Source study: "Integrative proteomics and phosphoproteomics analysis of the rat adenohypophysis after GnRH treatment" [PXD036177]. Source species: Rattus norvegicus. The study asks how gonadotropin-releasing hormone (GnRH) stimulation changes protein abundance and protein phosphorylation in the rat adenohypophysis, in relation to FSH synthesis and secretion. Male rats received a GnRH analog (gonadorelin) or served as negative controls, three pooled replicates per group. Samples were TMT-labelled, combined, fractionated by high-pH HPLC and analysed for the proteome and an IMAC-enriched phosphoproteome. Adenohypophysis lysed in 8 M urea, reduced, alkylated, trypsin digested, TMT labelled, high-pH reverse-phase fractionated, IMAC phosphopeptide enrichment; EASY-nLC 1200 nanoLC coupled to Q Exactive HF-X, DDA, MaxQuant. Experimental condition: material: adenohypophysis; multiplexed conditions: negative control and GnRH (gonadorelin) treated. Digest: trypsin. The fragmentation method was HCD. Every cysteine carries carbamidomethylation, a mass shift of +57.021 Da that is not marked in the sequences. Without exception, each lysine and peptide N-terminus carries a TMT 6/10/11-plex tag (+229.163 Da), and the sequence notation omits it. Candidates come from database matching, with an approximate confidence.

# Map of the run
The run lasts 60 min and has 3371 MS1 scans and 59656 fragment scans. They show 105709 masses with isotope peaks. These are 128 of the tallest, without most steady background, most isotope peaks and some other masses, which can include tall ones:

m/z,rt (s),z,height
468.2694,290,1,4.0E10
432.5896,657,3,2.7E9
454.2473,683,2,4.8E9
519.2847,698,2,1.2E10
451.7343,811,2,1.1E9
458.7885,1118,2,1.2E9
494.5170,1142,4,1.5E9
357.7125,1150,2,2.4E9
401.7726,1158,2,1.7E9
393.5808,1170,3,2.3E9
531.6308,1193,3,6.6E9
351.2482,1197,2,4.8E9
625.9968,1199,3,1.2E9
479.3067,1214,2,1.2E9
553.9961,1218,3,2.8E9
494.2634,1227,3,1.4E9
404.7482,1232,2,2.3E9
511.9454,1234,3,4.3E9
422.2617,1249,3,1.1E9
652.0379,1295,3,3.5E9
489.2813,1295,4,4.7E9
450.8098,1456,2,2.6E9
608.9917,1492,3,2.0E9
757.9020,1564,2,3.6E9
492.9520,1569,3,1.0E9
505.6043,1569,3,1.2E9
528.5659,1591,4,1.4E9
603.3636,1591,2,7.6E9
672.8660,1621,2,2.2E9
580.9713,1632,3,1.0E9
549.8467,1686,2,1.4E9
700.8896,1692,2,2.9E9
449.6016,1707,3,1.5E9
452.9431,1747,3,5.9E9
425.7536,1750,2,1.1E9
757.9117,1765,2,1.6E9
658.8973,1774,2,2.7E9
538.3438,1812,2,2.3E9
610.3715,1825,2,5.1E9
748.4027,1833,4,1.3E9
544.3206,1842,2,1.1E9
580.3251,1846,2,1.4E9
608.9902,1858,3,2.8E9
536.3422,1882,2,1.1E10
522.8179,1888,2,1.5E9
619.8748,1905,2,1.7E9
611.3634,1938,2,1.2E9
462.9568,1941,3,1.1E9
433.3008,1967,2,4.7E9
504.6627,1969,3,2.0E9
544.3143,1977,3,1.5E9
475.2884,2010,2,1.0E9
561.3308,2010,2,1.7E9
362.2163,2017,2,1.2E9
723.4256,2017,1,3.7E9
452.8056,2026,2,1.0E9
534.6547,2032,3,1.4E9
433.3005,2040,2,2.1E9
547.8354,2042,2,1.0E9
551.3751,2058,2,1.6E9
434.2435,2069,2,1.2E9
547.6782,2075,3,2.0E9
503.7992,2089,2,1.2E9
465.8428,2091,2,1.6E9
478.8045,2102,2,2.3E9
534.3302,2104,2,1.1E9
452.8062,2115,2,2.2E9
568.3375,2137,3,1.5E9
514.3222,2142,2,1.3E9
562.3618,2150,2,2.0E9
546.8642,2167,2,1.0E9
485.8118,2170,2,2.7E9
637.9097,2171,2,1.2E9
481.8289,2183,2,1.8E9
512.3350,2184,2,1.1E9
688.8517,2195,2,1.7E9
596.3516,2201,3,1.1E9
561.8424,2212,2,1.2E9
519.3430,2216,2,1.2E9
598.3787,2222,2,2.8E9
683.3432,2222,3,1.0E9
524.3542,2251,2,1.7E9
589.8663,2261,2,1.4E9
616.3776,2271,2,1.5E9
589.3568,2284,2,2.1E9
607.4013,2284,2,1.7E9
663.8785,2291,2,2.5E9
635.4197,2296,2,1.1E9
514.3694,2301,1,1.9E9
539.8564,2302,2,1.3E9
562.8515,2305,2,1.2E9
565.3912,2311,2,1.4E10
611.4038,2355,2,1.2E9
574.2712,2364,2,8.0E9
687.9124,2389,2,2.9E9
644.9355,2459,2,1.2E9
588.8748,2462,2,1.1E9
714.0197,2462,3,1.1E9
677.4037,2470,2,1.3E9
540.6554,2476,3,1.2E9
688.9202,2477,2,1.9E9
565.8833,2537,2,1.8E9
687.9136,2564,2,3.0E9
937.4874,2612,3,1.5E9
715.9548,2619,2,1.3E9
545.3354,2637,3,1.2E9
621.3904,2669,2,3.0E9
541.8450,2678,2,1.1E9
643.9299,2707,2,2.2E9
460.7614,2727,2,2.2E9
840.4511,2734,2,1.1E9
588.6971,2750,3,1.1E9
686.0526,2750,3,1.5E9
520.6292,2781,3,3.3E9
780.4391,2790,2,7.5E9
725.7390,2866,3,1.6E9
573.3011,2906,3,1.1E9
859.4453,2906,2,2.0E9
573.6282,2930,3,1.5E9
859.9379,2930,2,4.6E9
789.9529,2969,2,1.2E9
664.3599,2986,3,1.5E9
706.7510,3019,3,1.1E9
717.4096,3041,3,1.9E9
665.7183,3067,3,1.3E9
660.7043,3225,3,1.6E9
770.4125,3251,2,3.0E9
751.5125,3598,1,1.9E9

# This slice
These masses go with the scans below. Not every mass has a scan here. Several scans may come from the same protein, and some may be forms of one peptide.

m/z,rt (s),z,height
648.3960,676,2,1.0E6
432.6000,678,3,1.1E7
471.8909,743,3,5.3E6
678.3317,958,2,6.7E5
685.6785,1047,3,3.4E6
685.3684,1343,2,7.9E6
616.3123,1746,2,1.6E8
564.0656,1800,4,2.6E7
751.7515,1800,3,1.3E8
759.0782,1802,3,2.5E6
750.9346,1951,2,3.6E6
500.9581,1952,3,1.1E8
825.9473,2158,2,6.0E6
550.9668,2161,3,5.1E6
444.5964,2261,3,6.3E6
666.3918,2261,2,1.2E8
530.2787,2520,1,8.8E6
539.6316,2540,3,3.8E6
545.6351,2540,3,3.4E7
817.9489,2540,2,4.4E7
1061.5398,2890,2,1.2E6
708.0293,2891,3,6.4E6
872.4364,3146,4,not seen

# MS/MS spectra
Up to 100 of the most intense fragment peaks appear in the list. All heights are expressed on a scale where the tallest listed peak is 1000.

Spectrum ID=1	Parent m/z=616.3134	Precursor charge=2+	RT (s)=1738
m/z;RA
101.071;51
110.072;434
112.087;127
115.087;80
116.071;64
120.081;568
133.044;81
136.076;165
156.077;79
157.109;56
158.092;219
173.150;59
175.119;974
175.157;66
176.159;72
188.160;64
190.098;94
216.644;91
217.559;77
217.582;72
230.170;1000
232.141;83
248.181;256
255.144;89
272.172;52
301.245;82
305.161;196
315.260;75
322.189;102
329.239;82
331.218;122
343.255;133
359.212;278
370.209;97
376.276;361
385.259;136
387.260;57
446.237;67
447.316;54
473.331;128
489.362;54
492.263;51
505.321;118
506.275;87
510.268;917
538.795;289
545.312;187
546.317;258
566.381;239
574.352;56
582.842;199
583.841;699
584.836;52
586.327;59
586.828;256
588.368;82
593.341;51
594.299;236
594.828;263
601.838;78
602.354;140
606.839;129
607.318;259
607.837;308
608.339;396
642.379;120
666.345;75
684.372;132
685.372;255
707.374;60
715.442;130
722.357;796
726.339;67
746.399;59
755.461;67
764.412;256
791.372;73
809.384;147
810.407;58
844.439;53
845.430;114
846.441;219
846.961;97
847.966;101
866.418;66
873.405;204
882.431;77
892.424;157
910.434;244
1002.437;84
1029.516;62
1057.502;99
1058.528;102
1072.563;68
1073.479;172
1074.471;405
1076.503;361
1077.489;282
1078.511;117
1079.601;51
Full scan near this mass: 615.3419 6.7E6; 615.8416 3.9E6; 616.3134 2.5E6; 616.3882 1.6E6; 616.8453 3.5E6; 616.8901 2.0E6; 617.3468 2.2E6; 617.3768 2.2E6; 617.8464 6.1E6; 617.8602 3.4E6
Peak assignments: 175.12 y1 +R | 322.19 y2 +F | 510.27 y4 +ST | 726.34 y6 +TD | 873.41 y7 +F | 359.21 b1 +E | 506.28 b2 +F | 607.32 b3 +T | 722.36 b4 +D | 809.38 b5 +S | 910.43 b6 +T | 1057.50 b7 +F | 157.11 y1-18 | 158.09 y1-17 | 305.16 y2-17 | 492.26 y4-18 | 791.37 b5-18 | 892.42 b6-18 | 331.22 a1 | 112.09 imm. R-17 | 120.08 imm. F | 230.17 intact tag
Candidates:
- EFTDSTFR (confidence 99%)

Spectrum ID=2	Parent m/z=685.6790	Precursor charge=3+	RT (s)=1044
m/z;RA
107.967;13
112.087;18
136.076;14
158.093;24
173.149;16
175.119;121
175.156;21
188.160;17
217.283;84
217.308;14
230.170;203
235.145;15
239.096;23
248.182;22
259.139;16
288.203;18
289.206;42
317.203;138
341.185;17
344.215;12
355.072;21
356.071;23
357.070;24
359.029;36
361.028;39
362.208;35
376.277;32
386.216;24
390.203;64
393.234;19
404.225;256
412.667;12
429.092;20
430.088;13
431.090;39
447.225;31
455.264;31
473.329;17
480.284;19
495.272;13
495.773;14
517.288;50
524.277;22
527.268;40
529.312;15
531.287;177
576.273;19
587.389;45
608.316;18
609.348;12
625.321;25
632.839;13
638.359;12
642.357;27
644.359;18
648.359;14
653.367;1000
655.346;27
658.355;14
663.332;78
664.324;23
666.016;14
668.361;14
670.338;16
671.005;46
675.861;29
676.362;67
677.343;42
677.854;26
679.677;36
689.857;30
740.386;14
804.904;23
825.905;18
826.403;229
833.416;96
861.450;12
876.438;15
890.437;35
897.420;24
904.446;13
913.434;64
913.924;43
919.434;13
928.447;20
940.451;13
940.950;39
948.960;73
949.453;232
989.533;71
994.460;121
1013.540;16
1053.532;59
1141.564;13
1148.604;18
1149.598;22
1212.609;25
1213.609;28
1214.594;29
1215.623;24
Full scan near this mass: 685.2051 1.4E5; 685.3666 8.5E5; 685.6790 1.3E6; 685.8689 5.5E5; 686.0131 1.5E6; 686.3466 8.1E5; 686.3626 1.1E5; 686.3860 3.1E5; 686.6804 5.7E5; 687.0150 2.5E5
Peak assignments: 175.12 y1 +R | 404.23 y3 +QT | 576.27 y5 +GD | 897.42 y8 +GYT | 994.46 y9 +P | 676.36 y10(2+) +K | 804.90 y12(2+) +PC | 833.42 y13(2+) +G | 390.20 b1 +C | 447.23 b2 +G | 531.29 b5(2+) +PCK | 1215.62 b7 +PG | 608.32 b7(2+) | 689.86 b8(2+) +Y | 740.39 b9(2+) +T | 826.40 b11(2+) +GD | 890.44 b12(2+) +Q | 940.95 b13(2+) +T | 158.09 y1-17 | 259.14 y2-17 | 386.22 y3-18 | 362.21 a1 | 679.68 prec-18(3+) | 112.09 imm. R-17 | 136.08 imm. Y | 230.17 intact tag
Candidates:
- CGPCKPGYTGDQTR (confidence 99%)

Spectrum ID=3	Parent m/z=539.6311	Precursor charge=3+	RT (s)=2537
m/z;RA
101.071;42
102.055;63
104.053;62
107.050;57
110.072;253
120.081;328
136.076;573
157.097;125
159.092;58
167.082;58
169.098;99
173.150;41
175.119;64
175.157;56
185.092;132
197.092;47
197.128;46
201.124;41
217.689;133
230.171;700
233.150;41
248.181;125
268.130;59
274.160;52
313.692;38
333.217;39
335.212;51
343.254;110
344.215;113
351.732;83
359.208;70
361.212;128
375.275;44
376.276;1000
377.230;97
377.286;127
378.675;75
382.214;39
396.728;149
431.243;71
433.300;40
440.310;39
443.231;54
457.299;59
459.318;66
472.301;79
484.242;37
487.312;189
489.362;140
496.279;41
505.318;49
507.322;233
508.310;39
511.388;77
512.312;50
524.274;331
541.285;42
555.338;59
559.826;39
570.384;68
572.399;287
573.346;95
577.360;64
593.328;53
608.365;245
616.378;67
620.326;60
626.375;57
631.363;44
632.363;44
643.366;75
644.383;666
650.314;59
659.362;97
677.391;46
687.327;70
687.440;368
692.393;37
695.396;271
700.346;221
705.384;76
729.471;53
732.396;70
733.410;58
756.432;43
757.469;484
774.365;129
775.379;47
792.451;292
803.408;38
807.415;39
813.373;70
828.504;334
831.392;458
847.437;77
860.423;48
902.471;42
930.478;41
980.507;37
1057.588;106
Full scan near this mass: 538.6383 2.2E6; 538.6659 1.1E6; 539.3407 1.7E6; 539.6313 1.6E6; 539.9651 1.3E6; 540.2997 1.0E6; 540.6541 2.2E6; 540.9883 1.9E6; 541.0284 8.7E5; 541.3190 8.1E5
Peak assignments: 376.28 y1 +K | 459.32 y2 +T(-18.01) | 572.40 y3 +L | 344.22 y4(2+) +D | 361.21 b1 +M | 524.27 b2 +Y | 687.33 b3 +Y | 774.37 b4 +S | 831.39 b5 +G | 335.21 y4-18(2+) | 620.33 y9-17(2+) | 813.37 b5-18 | 333.22 a1 | 496.28 a2 | 104.05 imm. M | 136.08 imm. Y | 230.17 intact tag
Candidates:
- MYYSGVDLT(-18.01)K (confidence 90%)

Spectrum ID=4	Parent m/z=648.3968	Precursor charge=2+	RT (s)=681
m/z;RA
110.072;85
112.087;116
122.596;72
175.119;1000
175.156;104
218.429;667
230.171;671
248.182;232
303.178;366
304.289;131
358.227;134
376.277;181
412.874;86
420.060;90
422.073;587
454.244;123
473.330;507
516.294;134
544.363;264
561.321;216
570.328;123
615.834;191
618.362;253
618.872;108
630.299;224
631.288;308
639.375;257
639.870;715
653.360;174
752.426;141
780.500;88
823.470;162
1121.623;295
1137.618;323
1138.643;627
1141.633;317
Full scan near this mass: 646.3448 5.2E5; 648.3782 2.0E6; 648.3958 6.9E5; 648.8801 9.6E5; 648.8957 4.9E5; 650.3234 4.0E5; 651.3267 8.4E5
Peak assignments: 376.28 y1 +K | 473.33 y2 +P | 544.36 y3 +A | 780.50 y5 +HV | 358.23 b1 +Q | 516.29 b3 +AS | 653.36 b4 +H | 752.43 b5 +V | 823.47 b6 +A | 639.87 prec-17(2+) | 110.07 imm. H | 230.17 intact tag
Candidates:
- QASHVAPK (confidence 99%)

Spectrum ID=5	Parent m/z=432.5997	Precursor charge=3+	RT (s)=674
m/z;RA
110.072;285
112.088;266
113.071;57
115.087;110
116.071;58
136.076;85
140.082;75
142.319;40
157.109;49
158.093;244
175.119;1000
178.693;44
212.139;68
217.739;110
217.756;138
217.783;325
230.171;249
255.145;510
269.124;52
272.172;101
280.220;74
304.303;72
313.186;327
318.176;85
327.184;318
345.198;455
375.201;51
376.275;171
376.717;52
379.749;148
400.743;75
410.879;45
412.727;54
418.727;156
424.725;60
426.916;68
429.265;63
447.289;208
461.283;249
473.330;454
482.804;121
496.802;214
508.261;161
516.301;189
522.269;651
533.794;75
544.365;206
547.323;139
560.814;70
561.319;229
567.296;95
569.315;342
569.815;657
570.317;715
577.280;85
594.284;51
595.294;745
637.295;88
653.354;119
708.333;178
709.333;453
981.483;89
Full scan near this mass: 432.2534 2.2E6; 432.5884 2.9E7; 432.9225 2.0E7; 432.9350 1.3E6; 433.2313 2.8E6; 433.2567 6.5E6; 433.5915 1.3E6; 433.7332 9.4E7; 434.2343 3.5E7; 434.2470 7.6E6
Same neutral mass as scan 4, in a different charge state and at about the same time. The peaks in common include that scan's b3, b4, y1, y2 and y3.
Peak assignments: 376.28 y1 +K | 473.33 y2 +P | 544.37 y3 +A | 429.27 b2 +QA | 516.30 b3 +S | 653.35 b4 +H | 327.18 b4(2+) | 376.72 b5(2+) +V | 318.18 b4-18(2+) | 426.92 prec-17(3+) | 110.07 imm. H | 230.17 intact tag
Candidates:
- QASHVAPK (confidence 99%)

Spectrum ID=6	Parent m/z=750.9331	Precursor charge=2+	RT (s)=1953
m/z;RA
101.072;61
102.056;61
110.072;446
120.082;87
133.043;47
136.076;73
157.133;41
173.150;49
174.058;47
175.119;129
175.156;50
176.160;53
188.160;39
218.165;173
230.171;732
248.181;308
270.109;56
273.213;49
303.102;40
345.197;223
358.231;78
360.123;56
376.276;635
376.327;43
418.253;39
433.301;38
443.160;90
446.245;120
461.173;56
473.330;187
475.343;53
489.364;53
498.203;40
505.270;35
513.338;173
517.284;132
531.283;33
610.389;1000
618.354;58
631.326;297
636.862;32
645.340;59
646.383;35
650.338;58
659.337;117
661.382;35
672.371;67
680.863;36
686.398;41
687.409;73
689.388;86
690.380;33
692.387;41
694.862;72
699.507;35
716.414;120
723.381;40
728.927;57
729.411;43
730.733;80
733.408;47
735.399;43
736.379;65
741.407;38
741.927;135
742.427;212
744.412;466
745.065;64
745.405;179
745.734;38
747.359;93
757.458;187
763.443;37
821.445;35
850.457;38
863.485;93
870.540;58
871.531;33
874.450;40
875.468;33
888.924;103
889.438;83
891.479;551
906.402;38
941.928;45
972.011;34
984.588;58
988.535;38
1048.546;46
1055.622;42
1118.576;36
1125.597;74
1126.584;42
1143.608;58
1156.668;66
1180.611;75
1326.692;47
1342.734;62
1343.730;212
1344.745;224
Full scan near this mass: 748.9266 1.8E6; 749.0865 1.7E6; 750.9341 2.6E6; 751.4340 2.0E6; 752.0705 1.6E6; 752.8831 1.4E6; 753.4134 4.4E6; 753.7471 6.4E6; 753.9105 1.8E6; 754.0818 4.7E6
Peak assignments: 376.28 y1 +K | 513.34 y2 +H | 610.39 y3 +P | 757.46 y4 +F | 870.54 y5 +L | 984.59 y6 +N | 1055.62 y7 +A | 1156.67 y8 +T | 345.20 b1 +D | 446.25 b2 +T | 517.28 b3 +A | 631.33 b4 +N | 744.41 b5 +L | 891.48 b6 +F | 988.54 b7 +P | 1125.60 b8 +H | 874.45 b6-17 | 418.25 a2 | 716.41 a5 | 863.49 a6 | 741.93 prec-18(2+) | 742.43 prec-17(2+) | 110.07 imm. H | 120.08 imm. F | 230.17 intact tag
Candidates:
- DTANLFPHK (confidence 99%)

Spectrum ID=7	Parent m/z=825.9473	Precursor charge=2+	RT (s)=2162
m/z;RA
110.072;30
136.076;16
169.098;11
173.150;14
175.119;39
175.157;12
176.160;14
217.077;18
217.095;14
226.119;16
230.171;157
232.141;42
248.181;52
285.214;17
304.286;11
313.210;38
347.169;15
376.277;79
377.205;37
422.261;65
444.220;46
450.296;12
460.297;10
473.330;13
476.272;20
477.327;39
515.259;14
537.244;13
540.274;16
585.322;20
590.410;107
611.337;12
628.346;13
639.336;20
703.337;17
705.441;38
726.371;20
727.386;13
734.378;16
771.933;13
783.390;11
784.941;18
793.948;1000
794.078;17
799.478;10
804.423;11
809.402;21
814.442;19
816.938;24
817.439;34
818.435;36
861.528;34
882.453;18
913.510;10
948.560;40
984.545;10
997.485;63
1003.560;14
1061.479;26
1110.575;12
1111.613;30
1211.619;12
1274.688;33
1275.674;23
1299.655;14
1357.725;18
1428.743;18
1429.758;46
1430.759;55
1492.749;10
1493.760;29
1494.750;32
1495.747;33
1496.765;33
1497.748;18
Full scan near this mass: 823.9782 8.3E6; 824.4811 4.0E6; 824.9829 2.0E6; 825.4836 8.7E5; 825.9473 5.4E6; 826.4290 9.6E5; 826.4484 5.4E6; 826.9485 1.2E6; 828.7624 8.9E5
Peak assignments: 376.28 y1 +K | 477.33 y2 +T | 590.41 y3 +L | 705.44 y4 +D | 861.53 y6 +GV | 948.56 y7 +S | 1111.61 y8 +Y | 1274.69 y9 +Y | 377.21 b1 +M(+15.99) | 540.27 b2 +Y | 703.34 b3 +Y | 1061.48 b7 | 460.30 y2-17 | 422.26 y6-18(2+) | 476.27 b2-64 | 639.34 b3-64 | 726.37 b4-64 | 783.39 b5-64 | 997.49 b7-64 | 1110.58 b8-64 | 1211.62 b9-64 | 793.95 prec-64(2+) | 816.94 prec-18(2+) | 817.44 prec-17(2+) | 136.08 imm. Y | 230.17 intact tag
Candidates:
- M(+15.99)YYSGVDLTK (confidence 99%)

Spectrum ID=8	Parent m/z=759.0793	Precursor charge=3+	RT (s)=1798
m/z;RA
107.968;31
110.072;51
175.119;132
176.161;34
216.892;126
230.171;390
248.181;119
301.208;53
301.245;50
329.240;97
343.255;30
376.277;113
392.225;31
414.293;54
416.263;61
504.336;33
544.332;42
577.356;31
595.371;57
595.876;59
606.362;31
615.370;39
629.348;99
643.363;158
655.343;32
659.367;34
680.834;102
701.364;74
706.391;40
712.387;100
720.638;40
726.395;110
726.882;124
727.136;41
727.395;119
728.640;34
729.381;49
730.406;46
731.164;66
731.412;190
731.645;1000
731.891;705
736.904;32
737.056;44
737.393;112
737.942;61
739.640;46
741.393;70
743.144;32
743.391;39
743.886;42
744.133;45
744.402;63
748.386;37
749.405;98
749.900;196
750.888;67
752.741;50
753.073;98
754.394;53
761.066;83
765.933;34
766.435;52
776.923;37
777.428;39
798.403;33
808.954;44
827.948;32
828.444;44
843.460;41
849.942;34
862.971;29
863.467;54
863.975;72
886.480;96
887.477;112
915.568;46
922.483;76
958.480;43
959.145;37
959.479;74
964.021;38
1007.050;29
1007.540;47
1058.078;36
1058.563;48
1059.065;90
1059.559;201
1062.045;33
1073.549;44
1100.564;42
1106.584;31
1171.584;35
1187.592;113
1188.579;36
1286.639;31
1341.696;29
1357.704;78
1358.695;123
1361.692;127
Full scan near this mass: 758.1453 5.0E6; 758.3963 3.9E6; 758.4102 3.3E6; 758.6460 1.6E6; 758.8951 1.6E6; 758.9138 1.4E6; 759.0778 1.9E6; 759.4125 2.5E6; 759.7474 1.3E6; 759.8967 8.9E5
Peak assignments: no ion series assigned
Candidates: no peptide assigned

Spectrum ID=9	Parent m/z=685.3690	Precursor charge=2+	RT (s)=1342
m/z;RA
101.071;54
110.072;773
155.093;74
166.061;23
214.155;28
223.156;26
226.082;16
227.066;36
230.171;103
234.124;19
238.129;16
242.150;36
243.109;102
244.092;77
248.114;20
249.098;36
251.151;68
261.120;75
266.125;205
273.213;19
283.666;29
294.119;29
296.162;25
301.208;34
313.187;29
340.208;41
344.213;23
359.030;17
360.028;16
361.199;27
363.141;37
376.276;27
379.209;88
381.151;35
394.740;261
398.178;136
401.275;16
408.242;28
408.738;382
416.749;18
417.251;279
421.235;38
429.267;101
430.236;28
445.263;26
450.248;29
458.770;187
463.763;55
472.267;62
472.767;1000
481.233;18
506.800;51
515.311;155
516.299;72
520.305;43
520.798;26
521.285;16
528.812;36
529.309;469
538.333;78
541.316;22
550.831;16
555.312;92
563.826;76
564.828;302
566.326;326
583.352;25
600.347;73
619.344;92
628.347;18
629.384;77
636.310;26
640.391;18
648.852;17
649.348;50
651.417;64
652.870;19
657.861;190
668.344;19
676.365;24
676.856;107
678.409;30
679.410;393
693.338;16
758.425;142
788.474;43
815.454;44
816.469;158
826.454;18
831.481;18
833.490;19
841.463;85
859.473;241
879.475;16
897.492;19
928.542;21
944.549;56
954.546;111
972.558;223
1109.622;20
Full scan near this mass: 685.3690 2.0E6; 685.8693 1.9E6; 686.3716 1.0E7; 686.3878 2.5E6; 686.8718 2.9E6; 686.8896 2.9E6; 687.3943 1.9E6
Peak assignments: 261.12 y2 +QN | 398.18 y3 +H | 344.21 b1 +N | 445.26 b2 +T | 516.30 b3 +A | 629.38 b4 +L | 758.43 b5 +E | 859.47 b6 +T | 972.56 b7 +L | 1109.62 b8 +H | 555.31 b8(2+) | 619.34 b9(2+) +Q | 243.11 y2-18 | 244.09 y2-17 | 381.15 y3-17 | 841.46 b6-18 | 954.55 b7-18 | 831.48 a6 | 676.37 prec-18(2+) | 676.86 prec-17(2+) | 379.21 internal-LHQ | 101.07 imm. Q | 110.07 imm. H | 230.17 intact tag
Candidates:
- NTALETLHQN (confidence 99%)

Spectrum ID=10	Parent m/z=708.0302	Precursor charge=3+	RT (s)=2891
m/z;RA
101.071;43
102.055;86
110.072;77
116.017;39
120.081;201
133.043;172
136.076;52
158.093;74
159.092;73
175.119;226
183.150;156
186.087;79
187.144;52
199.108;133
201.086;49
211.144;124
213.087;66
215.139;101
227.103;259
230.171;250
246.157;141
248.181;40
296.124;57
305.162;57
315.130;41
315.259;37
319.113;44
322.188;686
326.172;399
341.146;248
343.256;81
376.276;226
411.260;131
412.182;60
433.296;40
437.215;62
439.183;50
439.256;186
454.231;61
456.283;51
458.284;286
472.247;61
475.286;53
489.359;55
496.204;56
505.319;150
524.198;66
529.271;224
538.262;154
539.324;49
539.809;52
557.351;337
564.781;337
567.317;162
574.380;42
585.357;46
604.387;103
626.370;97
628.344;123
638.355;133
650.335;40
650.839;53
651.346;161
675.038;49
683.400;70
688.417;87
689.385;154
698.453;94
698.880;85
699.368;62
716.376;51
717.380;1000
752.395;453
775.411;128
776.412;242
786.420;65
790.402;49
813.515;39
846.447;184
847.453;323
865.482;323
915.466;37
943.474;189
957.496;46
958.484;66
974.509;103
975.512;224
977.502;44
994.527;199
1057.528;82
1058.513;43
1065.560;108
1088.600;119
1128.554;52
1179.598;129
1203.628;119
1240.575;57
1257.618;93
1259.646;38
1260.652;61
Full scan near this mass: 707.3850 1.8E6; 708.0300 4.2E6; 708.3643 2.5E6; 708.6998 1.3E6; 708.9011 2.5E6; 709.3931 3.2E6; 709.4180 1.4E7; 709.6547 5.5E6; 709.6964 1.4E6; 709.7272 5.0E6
Peak assignments: 175.12 y1 +R | 322.19 y2 +F | 437.22 y3 +D | 538.26 y4 +T | 651.35 y5 +L | 326.17 y5(2+) | 752.40 y6 +T | 865.48 y7 +I | 994.53 y8 +E | 1065.56 y9 +A | 1179.60 y10 +N | 343.26 b1 +I | 458.28 b2 +D | 557.35 b3 +V | 717.38 b4 +C | 943.47 b6 +PE | 1057.53 b7 +N | 1128.55 b8 +A | 1257.62 b9 +E | 158.09 y1-17 | 305.16 y2-17 | 847.45 y7-18 | 977.50 y8-17 | 699.37 b4-18 | 1240.58 b9-17 | 315.26 a1 | 689.39 a4 | 186.09 internal-NA | 187.14 internal-IT-28 | 199.11 internal-PE-28 | 201.09 internal-AE | 215.14 internal-IT | 227.10 internal-PE | 315.13 internal-ENA | 341.15 internal-PEN | 412.18 internal-PENA | 102.06 imm. E | 120.08 imm. F | 133.04 imm. C(cam) | 230.17 intact tag
Candidates:
- IDVCPENAEITLTDFR (confidence 99%)

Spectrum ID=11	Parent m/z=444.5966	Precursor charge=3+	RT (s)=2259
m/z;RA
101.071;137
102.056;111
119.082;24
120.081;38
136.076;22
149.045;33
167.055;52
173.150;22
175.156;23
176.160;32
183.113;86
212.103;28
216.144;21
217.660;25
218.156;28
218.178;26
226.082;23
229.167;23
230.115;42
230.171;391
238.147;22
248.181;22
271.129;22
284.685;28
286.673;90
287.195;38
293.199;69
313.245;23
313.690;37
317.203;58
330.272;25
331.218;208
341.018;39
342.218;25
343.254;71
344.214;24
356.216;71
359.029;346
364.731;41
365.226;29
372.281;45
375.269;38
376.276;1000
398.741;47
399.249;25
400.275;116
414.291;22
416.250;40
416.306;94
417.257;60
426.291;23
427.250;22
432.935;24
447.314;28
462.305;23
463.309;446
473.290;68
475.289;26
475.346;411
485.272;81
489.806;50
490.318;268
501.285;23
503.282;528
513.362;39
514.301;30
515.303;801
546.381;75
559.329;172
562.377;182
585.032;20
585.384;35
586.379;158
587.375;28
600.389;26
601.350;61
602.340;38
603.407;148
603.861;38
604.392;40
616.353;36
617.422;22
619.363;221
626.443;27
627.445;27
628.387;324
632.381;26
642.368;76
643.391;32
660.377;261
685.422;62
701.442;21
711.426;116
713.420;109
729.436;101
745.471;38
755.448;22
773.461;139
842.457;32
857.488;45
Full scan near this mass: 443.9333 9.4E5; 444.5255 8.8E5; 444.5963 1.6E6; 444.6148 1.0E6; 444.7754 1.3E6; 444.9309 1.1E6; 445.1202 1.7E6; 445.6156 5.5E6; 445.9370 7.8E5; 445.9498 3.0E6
Peak assignments: 376.28 y1 +K | 490.32 y2 +N | 619.36 y3 +E | 416.25 b1 +W | 503.28 b2 +S | 713.42 b4 +PL | 842.46 b5 +E | 473.29 y2-17 | 601.35 y3-18 | 602.34 y3-17 | 485.27 b2-18 | 475.29 a2 | 685.42 a4 | 102.06 imm. E | 230.17 intact tag
Candidates:
- WSPLENK (confidence 95%)

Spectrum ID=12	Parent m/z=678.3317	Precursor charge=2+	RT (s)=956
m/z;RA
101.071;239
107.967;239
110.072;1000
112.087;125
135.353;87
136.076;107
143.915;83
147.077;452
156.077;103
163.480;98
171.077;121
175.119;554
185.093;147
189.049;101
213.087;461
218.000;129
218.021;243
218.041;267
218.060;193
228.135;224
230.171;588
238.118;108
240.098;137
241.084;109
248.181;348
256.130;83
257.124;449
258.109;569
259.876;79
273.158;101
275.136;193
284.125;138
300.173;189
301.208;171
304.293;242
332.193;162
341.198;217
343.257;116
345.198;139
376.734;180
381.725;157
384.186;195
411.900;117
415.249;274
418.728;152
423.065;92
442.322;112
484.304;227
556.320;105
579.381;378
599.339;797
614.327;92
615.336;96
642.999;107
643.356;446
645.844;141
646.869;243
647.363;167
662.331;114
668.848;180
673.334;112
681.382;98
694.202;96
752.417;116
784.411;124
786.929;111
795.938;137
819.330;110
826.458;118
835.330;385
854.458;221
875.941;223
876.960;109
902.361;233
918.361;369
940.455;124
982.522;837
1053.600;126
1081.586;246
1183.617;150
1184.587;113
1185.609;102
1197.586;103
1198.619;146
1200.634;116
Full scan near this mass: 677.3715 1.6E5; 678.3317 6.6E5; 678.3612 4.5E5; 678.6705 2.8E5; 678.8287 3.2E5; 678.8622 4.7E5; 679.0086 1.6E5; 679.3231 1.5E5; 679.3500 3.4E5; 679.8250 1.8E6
Peak assignments: no ion series assigned
Candidates: no confident match

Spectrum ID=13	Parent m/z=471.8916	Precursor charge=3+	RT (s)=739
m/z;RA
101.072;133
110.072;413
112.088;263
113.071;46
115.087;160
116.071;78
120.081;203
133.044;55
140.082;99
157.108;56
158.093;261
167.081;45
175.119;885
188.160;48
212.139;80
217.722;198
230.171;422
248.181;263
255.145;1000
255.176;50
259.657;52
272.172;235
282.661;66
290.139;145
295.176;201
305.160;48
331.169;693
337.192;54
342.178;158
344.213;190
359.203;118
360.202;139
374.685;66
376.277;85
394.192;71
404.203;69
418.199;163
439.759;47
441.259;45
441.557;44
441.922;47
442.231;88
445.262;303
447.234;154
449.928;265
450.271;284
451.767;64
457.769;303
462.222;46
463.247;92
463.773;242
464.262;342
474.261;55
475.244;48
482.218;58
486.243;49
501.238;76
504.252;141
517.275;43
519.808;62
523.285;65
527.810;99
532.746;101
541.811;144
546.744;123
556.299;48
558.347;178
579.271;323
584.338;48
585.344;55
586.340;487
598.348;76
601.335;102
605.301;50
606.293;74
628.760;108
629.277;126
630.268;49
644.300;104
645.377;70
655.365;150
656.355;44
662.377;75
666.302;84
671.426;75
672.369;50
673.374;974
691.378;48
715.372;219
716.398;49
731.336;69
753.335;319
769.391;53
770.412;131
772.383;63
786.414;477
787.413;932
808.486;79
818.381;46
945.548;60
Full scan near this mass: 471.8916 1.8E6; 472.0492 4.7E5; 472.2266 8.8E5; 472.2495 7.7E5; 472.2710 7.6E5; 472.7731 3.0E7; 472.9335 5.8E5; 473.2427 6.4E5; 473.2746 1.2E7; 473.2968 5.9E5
Peak assignments: 175.12 y1 +R | 482.22 y3 +CF | 579.27 y4 +P | 290.14 y4(2+) | 666.30 y5 +S | 753.34 y6 +S | 331.17 b3(2+) +RCD | 374.69 b4(2+) +S | 418.20 b5(2+) +S | 546.74 b7(2+) +PC | 157.11 y1-18 | 158.09 y1-17 | 305.16 y2-17 | 644.30 b3-17 | 731.34 b4-17 | 112.09 imm. R-17 | 120.08 imm. F | 133.04 imm. C(cam) | 230.17 intact tag
Candidates:
- RCDSSPCFR (confidence 99%)

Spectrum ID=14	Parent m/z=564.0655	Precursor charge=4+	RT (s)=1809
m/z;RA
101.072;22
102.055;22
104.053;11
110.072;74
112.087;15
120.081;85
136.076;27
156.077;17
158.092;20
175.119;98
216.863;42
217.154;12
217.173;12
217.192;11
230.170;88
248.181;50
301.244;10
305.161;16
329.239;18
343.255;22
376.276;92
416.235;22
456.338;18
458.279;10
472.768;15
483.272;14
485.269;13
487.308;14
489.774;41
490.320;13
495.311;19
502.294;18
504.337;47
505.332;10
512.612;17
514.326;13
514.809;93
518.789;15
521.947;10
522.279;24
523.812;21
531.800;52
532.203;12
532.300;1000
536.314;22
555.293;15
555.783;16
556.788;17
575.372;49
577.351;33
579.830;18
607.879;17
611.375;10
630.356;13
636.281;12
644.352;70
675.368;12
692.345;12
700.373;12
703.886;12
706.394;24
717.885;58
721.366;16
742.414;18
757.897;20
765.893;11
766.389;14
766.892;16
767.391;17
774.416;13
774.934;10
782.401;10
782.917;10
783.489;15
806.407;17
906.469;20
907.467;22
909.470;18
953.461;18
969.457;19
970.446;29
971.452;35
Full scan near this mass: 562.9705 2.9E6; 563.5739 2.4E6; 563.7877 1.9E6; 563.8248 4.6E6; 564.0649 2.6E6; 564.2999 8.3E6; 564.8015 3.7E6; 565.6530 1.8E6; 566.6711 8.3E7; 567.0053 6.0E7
Peak assignments: 376.28 y1 +K | 490.32 y2 +N | 577.35 y3 +S | 706.39 y4 +E | 329.24 b1 +V | 579.83 b6(2+) | 644.35 b7(2+) +E | 717.89 b8(2+) +F | 301.24 a1 | 102.06 imm. E | 120.08 imm. F | 230.17 intact tag
Candidates:
- VNKDNEEFIESNK (confidence 90%)

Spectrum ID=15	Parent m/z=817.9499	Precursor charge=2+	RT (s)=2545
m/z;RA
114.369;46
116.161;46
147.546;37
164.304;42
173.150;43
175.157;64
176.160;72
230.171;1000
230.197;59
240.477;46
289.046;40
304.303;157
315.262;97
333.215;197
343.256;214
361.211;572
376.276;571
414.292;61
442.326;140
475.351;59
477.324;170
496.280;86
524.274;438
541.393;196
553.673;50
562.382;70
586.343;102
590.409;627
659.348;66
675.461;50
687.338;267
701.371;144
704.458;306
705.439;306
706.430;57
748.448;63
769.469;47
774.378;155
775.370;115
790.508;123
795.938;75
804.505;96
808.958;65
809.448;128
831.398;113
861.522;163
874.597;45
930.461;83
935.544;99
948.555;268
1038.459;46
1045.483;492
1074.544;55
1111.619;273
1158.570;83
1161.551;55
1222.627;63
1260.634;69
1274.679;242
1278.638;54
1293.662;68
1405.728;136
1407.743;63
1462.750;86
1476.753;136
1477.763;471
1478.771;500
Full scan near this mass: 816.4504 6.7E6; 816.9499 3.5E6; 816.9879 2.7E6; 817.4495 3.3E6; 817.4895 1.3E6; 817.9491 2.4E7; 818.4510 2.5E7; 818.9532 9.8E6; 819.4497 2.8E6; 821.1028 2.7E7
Against scan 7, the neutral mass is about 15.99 Da lighter. The peaks in common include scan 7's y1, y2, y3, y4, y6, y7, y8 and y9. Moved by the same mass: scan 7's b1 to 361.21, b2 to 524.27, b3 to 687.34, b7 to 1045.48.
Peak assignments: 376.28 y1 +K | 477.32 y2 +T | 590.41 y3 +L | 705.44 y4 +D | 804.51 y5 +V | 861.52 y6 +G | 948.56 y7 +S | 1111.62 y8 +Y | 1274.68 y9 +Y | 361.21 b1 +M | 524.27 b2 +Y | 687.34 b3 +Y | 774.38 b4 +S | 831.40 b5 +G | 930.46 b6 +V | 1045.48 b7 +D | 1158.57 b8 +L | 333.22 a1 | 496.28 a2 | 659.35 a3 | 230.17 intact tag
Candidates:
- MYYSGVDLTK (confidence 99%)

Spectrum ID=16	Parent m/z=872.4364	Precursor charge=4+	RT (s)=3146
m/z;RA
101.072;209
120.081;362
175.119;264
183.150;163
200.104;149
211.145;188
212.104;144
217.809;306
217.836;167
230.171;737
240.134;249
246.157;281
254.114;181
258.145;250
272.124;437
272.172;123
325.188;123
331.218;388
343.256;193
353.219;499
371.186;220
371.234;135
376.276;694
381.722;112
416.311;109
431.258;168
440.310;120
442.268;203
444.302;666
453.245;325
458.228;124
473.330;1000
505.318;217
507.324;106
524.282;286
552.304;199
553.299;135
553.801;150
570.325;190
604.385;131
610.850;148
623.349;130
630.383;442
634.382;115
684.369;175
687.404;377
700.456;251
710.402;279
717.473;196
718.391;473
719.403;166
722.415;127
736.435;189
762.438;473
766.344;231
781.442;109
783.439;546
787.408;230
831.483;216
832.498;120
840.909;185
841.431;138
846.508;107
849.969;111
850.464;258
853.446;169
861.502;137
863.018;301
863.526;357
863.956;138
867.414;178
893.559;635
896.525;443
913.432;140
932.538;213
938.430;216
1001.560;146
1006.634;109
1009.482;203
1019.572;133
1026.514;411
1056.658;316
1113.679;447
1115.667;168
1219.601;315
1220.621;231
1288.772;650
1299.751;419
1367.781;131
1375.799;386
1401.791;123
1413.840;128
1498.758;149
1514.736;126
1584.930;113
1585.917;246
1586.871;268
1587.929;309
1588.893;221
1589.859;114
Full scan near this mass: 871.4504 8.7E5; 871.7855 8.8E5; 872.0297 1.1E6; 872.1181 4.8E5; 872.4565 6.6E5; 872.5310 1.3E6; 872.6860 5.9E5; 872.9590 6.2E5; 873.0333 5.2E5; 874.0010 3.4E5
Peak assignments: 175.12 y1 +R | 766.34 y7 | 938.43 y9 +AT | 1009.48 y10 +A | 1219.60 y12 +PL | 634.38 b4 | 762.44 b5 +Q | 861.50 b6 +V | 932.54 b7 +A | 1019.57 b8 +S | 1001.56 b8-18 | 101.07 imm. Q | 120.08 imm. F | 230.17 intact tag
Candidates:
- GSLFQVASLQDCFLQQSEPLAATGTGDFNR (confidence 90%)
Probable second peptide in the scan: TIWGPLELVEK (2+), giving 376.28 y1 | 444.30 b2 | 505.32 y2 | 604.39 y3 | 630.38 b3 | 687.40 b4 | 717.47 y4 | 846.51 y5 | 1299.75 y9 | 1367.78 b10

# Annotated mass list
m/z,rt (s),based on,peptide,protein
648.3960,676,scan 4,QASHVAPK,Cp
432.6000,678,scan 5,QASHVAPK,Cp
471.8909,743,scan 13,RCDSSPCFR,Thbs4
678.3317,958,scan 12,unassigned,-
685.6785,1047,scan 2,CGPCKPGYTGDQTR,Thbs4
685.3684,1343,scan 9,NTALETLHQN,Arpc1a
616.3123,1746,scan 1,EFTDSTFR,Cp
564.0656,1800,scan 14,VNKDNEEFIESNK,a variant or close relative of Cp
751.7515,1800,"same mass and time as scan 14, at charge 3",VNKDNEEFIESNK,a variant or close relative of Cp
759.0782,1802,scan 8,unassigned,-
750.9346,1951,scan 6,DTANLFPHK,Cp
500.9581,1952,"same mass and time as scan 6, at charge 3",DTANLFPHK,Cp
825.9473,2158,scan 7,M(+15.99)YYSGVDLTK,Cp
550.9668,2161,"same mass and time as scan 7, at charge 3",M(+15.99)YYSGVDLTK,Cp
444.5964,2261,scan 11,WSPLENK,Arpc1a
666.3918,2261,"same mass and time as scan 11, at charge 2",WSPLENK,Arpc1a
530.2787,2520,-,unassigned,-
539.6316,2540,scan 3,MYYSGVDLT(-18.01)K,Cp
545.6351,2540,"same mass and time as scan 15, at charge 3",MYYSGVDLTK,Cp
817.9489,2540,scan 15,MYYSGVDLTK,Cp
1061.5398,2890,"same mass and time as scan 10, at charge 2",IDVCPENAEITLTDFR,Thbs4
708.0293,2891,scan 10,IDVCPENAEITLTDFR,Thbs4
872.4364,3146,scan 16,GSLFQVASLQDCFLQQSEPLAATGTGDFNR,Thbs4

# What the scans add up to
- Scans 1, 3, 4, 5, 6, 7, 14 and 15: 5 peptides of Ceruloplasmin (Cp, P13635) or of its close relatives.
- Scans 2, 10, 13 and 16: 4 peptides of Thrombospondin-4 (Thbs4, P49744). These scans cover residues 210-239, 307-315, 421-434 and 735-750 of its 980 residues.
- Scans 9 and 11: 2 peptides of Actin-related protein 2/3 complex subunit 1A (Arpc1a, Q99PD4). These scans cover residues 104-110 and 316-325 of its 370 residues.